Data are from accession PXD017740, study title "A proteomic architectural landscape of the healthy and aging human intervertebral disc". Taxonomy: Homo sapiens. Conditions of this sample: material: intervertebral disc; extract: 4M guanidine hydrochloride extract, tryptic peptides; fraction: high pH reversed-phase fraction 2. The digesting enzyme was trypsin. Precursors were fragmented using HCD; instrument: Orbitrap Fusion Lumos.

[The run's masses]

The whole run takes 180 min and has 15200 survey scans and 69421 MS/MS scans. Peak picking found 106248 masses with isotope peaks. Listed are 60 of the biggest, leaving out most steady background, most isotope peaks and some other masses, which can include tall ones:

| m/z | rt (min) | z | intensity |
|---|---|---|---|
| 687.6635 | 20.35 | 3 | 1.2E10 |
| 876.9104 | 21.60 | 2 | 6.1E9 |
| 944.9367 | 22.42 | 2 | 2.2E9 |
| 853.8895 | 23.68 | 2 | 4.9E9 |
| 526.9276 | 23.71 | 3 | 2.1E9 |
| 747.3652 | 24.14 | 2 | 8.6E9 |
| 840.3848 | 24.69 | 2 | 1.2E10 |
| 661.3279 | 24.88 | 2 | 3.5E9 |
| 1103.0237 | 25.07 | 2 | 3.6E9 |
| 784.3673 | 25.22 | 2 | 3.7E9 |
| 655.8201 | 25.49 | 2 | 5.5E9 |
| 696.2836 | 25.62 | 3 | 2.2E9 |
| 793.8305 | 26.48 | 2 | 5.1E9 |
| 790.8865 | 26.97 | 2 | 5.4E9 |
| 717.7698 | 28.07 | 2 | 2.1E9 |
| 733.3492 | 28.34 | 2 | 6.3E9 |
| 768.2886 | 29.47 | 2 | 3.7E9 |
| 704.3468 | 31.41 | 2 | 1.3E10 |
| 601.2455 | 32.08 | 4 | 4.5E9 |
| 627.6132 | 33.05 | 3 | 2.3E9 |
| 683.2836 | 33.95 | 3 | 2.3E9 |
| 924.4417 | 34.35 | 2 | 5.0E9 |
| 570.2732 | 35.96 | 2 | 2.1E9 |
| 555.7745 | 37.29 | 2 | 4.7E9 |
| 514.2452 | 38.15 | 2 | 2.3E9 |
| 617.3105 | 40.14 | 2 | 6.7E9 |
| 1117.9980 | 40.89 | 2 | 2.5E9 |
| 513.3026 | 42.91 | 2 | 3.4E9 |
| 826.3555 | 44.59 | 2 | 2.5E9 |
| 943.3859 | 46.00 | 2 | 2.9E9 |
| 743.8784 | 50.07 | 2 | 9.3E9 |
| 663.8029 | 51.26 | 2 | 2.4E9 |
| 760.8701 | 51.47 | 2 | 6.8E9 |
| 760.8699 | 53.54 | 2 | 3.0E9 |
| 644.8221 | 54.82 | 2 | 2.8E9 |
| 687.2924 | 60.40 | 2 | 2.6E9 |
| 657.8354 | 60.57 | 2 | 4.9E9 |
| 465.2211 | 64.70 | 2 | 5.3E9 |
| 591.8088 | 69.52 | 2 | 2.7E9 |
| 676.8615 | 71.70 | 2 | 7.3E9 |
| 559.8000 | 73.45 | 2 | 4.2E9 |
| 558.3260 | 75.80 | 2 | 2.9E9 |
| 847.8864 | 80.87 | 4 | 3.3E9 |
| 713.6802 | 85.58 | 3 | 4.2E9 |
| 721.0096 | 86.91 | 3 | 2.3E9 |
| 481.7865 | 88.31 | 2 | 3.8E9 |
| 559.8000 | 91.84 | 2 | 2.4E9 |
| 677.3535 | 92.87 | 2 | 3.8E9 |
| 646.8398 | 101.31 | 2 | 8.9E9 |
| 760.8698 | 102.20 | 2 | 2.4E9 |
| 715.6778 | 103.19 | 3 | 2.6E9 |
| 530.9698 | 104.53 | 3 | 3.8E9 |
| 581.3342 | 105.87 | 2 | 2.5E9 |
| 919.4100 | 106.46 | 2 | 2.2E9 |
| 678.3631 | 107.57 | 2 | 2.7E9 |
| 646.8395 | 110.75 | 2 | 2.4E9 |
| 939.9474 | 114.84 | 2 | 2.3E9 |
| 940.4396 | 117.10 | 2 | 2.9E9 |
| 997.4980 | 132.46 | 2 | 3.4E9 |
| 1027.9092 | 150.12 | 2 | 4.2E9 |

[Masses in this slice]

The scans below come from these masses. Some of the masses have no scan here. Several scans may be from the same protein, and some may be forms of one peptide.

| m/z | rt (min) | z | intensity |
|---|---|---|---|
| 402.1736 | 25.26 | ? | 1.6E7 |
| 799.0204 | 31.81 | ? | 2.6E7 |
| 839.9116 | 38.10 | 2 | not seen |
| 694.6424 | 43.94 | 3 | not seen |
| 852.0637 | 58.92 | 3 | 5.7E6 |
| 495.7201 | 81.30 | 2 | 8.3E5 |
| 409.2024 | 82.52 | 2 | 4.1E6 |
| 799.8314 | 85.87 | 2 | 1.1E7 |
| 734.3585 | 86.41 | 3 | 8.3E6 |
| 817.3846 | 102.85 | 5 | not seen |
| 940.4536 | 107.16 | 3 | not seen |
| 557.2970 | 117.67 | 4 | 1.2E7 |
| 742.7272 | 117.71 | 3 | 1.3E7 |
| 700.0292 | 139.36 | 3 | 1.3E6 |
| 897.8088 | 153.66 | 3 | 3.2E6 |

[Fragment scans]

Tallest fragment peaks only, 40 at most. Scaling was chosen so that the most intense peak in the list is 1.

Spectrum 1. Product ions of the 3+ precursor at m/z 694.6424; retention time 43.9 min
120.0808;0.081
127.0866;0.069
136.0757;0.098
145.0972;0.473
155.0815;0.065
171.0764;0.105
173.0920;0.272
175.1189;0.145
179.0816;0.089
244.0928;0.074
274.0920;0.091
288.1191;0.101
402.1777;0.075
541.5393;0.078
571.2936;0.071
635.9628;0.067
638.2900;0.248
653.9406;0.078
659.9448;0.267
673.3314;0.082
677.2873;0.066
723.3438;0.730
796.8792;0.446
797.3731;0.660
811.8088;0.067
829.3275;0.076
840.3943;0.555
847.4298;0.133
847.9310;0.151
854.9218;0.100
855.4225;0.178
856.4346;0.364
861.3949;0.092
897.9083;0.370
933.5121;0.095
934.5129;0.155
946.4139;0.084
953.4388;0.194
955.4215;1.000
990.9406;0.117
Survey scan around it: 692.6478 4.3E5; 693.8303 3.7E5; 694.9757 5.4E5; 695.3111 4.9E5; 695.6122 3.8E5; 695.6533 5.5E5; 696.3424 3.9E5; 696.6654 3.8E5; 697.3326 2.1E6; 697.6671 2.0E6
Peaks accounted for:
mz,ion
120.08,imm. F
145.10,a_2+
155.08,b_2-H2O+
173.09,b_2+
175.12,y_1+
288.12,b_3+
402.18,int. IC(cam)Q
638.29,y_10++
723.34,y_12++
796.88,y_13++
840.39,y_14++
897.91,y_15++
946.41,y_16-H2O++
955.42,y_16++
990.94,y_17++
Interpretation: TADDSFGIC(cam)QEERPETAR - 90%

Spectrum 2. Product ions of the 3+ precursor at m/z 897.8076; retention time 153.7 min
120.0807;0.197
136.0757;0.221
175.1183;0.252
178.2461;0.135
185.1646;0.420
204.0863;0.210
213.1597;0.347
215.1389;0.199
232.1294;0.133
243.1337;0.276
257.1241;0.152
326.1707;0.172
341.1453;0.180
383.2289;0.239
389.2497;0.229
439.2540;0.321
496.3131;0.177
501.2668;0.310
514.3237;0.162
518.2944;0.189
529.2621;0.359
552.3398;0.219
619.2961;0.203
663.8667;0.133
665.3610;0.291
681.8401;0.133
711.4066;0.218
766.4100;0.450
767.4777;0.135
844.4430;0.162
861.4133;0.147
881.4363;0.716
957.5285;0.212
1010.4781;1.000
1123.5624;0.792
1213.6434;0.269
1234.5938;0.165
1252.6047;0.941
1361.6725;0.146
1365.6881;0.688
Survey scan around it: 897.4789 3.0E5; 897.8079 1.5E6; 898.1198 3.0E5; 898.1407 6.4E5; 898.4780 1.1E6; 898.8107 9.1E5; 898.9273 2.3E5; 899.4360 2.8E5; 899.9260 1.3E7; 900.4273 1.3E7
Peaks accounted for:
mz,ion
120.08,imm. F
175.12,y_1+
185.16,a_2+
213.16,b_2+
215.14,int. TI
243.13,int. IE
257.12,int. QQ
383.23,b_4-H2O+
389.25,y_3+
496.31,b_5-H2O+
501.27,y_4-NH3+
514.32,b_5+
518.29,y_4+
665.36,y_5+
711.41,b_7-H2O+
766.41,y_6+
844.44,b_8+
881.44,y_7+
957.53,b_9+
1010.48,y_8+
1123.56,y_9+
1213.64,b_11+
1234.59,y_10-H2O+
1252.60,y_10+
1365.69,y_11+
Interpretation: VISTITNN(deam)IQQIIEIEDTFETLR - 65% / VISTITN(deam)NIQQIIEIEDTFETLR - 30%

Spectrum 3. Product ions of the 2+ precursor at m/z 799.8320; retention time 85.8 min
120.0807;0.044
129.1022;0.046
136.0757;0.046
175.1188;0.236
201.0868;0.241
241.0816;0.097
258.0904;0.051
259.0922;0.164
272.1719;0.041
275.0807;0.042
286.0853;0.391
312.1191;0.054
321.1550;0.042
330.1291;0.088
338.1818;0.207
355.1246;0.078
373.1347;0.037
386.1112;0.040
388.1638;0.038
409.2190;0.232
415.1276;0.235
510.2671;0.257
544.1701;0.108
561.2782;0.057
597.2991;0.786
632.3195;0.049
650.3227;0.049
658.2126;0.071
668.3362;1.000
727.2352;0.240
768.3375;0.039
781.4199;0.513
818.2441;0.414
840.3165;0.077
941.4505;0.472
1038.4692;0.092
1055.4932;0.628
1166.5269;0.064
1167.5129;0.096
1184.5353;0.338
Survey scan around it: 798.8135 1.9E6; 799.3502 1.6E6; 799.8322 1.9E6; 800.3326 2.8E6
Peaks accounted for:
mz,ion
136.08,imm. Y
175.12,y_1+
201.09,int. AE
241.08,int. EE-H2O
258.09,a_3+
259.09,int. EE
275.08,int. NC(cam)
286.09,b_3+
312.12,int. AEE-H2O
321.16,y_2-NH3+
330.13,int. AEE
338.18,y_2+
355.12,int. EEN-H2O
373.13,int. EEN
388.16,int. NC(cam)L
409.22,y_3+
415.13,b_4+
510.27,y_4+
544.17,b_5+
597.30,y_5+
650.32,y_6-H2O+
658.21,b_6+
668.34,y_6+
781.42,y_7+
818.24,b_7+
941.45,y_8+
1038.47,y_9-NH3+
1055.49,y_9+
1166.53,y_10-H2O+
1167.51,y_10-NH3+
1184.54,y_10+
Interpretation: C(pyrocam)AAEENC(cam)LASTAYR - 70%

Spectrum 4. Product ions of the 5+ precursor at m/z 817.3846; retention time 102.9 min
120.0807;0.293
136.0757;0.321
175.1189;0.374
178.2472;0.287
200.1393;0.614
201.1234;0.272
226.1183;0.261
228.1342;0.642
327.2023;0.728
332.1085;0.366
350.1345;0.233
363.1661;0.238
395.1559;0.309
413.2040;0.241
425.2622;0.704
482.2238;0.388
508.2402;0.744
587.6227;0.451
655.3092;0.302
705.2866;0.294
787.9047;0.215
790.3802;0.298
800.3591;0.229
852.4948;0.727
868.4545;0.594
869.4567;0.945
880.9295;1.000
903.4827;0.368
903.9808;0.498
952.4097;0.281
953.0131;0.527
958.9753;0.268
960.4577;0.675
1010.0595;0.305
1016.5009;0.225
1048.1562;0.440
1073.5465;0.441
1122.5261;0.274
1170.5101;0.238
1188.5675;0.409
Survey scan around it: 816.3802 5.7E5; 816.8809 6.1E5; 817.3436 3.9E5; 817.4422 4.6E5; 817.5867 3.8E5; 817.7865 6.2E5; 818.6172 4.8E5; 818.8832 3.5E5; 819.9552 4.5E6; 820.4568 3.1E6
Peaks accounted for:
mz,ion
120.08,imm. F
175.12,y_1+
200.14,a_2+
228.13,b_2+
327.20,b_3+
587.62,y_15+++
880.93,y_15++
958.98,y_17++
960.46,y_25+++
1122.53,y_9+
Interpretation: NLVINC(cam)EVFDPQEHENIN(deam)GVPPHLGHPFHWGGHER - 55%

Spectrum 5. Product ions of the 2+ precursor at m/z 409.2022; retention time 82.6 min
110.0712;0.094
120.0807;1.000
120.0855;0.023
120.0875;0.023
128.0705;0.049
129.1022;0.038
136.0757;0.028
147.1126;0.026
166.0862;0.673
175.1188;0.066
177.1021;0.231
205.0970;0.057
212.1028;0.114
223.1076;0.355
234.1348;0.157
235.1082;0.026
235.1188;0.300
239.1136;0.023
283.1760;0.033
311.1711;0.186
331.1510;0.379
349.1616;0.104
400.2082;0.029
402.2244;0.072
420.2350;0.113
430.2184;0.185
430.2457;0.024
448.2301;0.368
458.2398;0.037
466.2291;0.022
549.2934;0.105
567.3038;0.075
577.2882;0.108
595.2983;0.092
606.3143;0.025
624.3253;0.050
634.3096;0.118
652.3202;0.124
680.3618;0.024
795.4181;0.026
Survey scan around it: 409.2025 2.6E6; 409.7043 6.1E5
Peaks accounted for:
mz,ion
110.07,imm. H
120.08,imm. F
166.09,y_1+
205.10,y_2-H2O+
212.10,int. PN
223.11,y_2+
235.12,b_2+
311.17,int. PNV
331.15,b_3-H2O+
349.16,b_3+
420.24,a_4+
430.22,b_4-H2O+
448.23,b_4+
458.24,int. PNVF
567.30,a_5+
577.29,b_5-H2O+
595.30,b_5+
624.33,a_6+
634.31,b_6-H2O+
652.32,b_6+
Interpretation: HPNVFGF - 98%

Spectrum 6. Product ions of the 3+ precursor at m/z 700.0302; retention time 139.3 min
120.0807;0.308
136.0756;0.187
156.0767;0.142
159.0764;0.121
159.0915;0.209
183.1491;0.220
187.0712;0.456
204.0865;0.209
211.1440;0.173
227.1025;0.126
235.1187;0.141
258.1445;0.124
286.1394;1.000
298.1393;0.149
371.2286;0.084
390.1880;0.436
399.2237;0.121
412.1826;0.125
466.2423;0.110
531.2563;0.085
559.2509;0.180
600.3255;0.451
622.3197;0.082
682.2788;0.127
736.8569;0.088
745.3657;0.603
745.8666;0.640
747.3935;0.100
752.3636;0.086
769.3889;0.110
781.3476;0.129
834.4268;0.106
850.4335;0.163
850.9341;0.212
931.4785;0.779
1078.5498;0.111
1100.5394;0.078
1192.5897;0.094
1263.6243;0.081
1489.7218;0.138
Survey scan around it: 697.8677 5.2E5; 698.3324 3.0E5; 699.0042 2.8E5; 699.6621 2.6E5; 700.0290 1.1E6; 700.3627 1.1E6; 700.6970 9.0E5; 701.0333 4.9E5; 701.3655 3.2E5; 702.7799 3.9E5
Peaks accounted for:
mz,ion
120.08,imm. F
156.08,y_1+
159.08,a_2+
183.15,int. LP-CO
187.07,b_2+
211.14,int. LP
227.10,int. PE
235.12,int. PH
258.14,a_3+
286.14,b_3+
298.14,int. PEA
371.23,a_4+
390.19,y_3+
399.22,b_4+
412.18,int. PEAN
466.24,y_8++
559.25,int. PEANF
600.33,y_5+
622.32,int. PLPEAN
736.86,y_13-NH3++
745.37,y_13++
745.87,y_13++ iso1
747.39,y_6+
834.43,y_7+
850.43,y_15++
850.93,y_15++ iso1
931.48,y_8+
1078.55,y_9+
1192.59,y_10+
1263.62,y_11+
1489.72,y_13+
Interpretation: GEVLPLPEANFPSFPLPHH - 99%

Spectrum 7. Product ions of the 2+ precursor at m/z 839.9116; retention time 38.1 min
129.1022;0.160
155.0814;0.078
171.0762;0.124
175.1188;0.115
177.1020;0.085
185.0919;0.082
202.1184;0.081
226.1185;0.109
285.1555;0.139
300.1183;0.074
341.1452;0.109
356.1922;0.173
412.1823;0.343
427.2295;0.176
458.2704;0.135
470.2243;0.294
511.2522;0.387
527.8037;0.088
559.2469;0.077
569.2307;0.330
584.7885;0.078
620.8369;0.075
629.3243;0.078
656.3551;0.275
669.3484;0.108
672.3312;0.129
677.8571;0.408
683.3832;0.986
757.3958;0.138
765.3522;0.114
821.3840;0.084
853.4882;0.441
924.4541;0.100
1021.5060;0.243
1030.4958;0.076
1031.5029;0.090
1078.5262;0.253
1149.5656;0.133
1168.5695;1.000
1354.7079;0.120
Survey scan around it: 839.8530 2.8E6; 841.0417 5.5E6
Peaks accounted for:
mz,ion
175.12,y_1+
185.09,a_2+
226.12,int. PGA
341.15,b_4+
412.18,b_5+
511.25,b_6+
584.79,y_12++
757.40,y_7+
1168.57,y_12+
Interpretation: DPGAAVPGAAN(deam)ASAQQPR - 60%

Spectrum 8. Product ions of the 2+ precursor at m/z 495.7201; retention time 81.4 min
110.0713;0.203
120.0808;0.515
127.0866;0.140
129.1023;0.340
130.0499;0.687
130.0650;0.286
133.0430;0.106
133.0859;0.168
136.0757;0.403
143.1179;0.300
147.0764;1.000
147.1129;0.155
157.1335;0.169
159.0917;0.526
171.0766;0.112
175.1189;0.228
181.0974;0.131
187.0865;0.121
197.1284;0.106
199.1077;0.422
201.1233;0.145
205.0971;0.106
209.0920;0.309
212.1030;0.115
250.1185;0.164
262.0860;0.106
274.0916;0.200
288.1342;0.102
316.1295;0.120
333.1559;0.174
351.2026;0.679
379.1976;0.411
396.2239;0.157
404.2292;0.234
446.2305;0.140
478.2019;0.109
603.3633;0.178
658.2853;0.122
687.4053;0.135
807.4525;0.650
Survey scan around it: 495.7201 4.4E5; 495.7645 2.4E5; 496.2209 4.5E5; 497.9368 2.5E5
Peaks accounted for:
mz,ion
130.05,y_1-NH3+
133.04,imm. C(cam)
147.08,y_1+
159.09,imm. W
199.11,a_2+
209.09,b_2-H2O+
316.13,y_2-NH3+
333.16,y_2+
379.20,b_4-H2O+
658.29,b_6+
Interpretation: EPGLC(cam)TWQ - 30%

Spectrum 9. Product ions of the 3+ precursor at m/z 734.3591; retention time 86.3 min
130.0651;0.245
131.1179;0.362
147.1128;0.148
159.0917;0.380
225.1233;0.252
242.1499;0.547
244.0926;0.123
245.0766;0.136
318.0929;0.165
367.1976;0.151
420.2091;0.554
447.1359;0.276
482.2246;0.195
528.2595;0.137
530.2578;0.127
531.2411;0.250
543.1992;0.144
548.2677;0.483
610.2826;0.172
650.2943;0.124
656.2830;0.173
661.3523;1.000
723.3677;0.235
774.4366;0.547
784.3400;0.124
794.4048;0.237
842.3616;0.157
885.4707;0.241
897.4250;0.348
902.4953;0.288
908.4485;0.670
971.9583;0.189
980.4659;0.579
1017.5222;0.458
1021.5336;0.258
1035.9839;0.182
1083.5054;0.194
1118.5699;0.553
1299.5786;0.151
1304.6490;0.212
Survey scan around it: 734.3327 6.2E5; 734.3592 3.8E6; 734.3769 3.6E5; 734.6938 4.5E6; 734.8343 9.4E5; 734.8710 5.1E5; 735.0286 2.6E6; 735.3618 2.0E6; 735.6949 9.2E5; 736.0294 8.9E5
Peaks accounted for:
mz,ion
147.11,y_1+
159.09,imm. W
225.12,b_2-NH3+
242.15,b_2+
244.09,int. DQ
420.21,y_4+
530.26,y_5-H2O+
531.24,y_5-NH3+
548.27,y_5+
650.29,b_11++
661.35,y_6+
774.44,y_7+
784.34,b_7+
885.47,y_8-NH3+
897.43,b_8+
902.50,y_8+
971.96,y_17-NH3++
980.47,y_17++
1017.52,y_9+
1035.98,y_18-NH3++
1083.51,b_9+
1118.57,y_10+
1299.58,b_11+
1304.65,y_11+
Interpretation: LQSGTHC(cam)LWTDQLLQGSEK - 99%

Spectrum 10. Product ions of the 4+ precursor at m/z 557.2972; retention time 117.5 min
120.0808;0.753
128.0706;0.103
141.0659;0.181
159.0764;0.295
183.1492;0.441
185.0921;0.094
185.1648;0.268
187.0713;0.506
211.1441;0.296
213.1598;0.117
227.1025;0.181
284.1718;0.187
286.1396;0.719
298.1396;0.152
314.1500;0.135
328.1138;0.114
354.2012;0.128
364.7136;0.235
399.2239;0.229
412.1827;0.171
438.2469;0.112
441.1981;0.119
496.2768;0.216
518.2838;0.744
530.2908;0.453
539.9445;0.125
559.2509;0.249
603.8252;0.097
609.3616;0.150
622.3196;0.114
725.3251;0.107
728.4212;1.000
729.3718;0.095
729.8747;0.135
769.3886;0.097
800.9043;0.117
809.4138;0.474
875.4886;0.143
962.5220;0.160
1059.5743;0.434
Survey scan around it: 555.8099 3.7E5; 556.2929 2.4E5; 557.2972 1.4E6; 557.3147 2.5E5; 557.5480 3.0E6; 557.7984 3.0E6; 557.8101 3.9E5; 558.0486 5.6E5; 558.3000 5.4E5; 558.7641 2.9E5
Relative to scan 6, this peptide measures about 128.09 Da heavier. The peaks in common include that scan's b_2+, b_3+ and b_4+. Shifted by that mass: that scan's y_1+ to 284.17 (y_2+ here), y_3+ to 518.28 (y_4+ here), y_5+ to 728.42 (y_6+ here), y_6+ to 875.49 (y_7+ here), y_7+ to 962.52 (y_8+ here).
Peaks accounted for:
mz,ion
120.08,imm. F
159.08,a_2+
183.15,int. LP-CO
185.09,int. PS
185.16,int. VL-CO
187.07,b_2+
211.14,int. LP
213.16,int. VL
227.10,int. PE
284.17,y_2+
286.14,b_3+
298.14,int. PEA
364.71,y_6++
399.22,b_4+
412.18,int. PEAN
438.25,y_7++
496.28,b_5+
518.28,y_4+
530.29,y_9++
539.94,y_14+++
559.25,int. PEANF
603.83,y_10++
609.36,b_6+
622.32,int. PLPEAN
728.42,y_6+
800.90,y_14-NH3++
809.41,y_14++
875.49,y_7+
962.52,y_8+
1059.57,y_9+
Interpretation: GEVLPLPEANFPSFPLPHHK - 99%

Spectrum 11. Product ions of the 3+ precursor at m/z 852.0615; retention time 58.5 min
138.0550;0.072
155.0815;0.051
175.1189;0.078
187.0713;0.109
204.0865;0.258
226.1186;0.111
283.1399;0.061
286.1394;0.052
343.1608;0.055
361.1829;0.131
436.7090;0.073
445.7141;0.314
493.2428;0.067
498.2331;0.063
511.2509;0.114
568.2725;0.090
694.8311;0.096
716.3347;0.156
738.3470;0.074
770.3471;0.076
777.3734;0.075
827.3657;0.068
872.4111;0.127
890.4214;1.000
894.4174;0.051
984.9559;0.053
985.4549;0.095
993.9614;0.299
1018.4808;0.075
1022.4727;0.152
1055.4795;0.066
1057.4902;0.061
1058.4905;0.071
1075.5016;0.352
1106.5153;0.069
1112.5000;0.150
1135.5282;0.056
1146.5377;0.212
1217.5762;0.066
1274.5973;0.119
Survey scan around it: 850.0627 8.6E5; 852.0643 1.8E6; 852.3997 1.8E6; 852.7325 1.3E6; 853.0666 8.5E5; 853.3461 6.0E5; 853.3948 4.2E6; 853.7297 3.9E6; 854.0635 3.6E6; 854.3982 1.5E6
Peaks accounted for: none
Interpretation: no peptide assigned

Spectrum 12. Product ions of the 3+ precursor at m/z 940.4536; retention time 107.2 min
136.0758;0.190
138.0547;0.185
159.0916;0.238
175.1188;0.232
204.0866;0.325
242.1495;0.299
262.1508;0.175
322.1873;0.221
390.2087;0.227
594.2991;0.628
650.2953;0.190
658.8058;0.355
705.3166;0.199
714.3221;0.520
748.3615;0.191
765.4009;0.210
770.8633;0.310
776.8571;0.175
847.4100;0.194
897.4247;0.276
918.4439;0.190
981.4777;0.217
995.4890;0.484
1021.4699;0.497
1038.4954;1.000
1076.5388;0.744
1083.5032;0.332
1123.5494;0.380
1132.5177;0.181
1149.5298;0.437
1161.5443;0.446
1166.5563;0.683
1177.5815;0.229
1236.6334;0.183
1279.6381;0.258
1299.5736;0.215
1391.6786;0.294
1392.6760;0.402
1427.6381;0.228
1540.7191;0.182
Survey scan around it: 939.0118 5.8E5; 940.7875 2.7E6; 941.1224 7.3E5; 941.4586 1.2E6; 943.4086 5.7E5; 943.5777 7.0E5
Relative to scan 9, the neutral mass is about 618.28 Da heavier. Shared peaks include that scan's b_2+, b_8+, b_9+, b_11+ and b_11++. Shifted by that mass: that scan's y_1+ to 765.40 (y_6+ here), y_4+ to 1038.50 (y_9+ here), y_5+ to 1166.56 (y_10+ here), y_6+ to 1279.64 (y_11+ here).
Peaks accounted for:
mz,ion
159.09,imm. W
175.12,y_1+
242.15,b_2+
262.15,y_2+
390.21,y_3+
594.30,y_5+
650.30,b_11++
705.32,b_12-H2O++
714.32,b_12++
765.40,y_6+
770.86,b_13++
897.42,b_8+
981.48,y_8+
1021.47,y_9-NH3+
1038.50,y_9+
1083.50,b_9+
1149.53,y_10-NH3+
1166.56,y_10+
1279.64,y_11+
1299.57,b_11+
1427.64,b_12+
1540.72,b_13+
Interpretation: LQSGTHC(cam)LWTDQLLQGSEK(carb)GFQSR - 90%

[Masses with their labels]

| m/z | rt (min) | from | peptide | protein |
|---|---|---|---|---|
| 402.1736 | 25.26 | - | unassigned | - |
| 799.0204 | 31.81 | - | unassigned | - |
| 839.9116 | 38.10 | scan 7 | DPGAAVPGAAN(deam)ASAQQPR (uncertain) | LOX, if the peptide is right |
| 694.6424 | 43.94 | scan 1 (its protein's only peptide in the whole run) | TADDSFGIC(cam)QEERPETAR | ADAMTS2 (rests on one peptide) |
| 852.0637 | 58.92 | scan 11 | unassigned | - |
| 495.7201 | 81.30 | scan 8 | EPGLC(cam)TWQ (only a guess) | TIMP1, if the peptide is right |
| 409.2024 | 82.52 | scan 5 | HPNVFGF | HRG |
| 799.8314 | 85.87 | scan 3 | C(pyrocam)AAEENC(cam)LASTAYR (uncertain) | LOX, if the peptide is right |
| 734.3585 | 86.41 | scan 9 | LQSGTHC(cam)LWTDQLLQGSEK | TIMP1 |
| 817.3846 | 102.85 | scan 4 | NLVINC(cam)EVFDPQEHENIN(deam)GVPPHLGHPFHWGGHER (uncertain) | HRG, if the peptide is right |
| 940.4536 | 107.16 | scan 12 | LQSGTHC(cam)LWTDQLLQGSEK(carb)GFQSR | TIMP1 |
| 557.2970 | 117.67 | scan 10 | GEVLPLPEANFPSFPLPHHK | HRG |
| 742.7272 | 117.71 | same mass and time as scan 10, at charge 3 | GEVLPLPEANFPSFPLPHHK | HRG |
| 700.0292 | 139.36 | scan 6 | GEVLPLPEANFPSFPLPHH | HRG |
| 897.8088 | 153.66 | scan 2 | VISTITNN(deam)IQQIIEIEDTFETLR (site uncertain) | TGFBI |

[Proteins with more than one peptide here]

- Scans 5, 6 and 10: 3 peptides of Histidine-rich glycoprotein (HRG, P04196). These scans cover residues 211-217 and 467-486 of its 525 residues. Scan 4 may belong here too.
- Scans 9 and 12: 2 peptides of Metalloproteinase inhibitor 1 (TIMP1, P01033). These scans cover residues 162-185 of its 207 residues. Scan 8 may belong here too.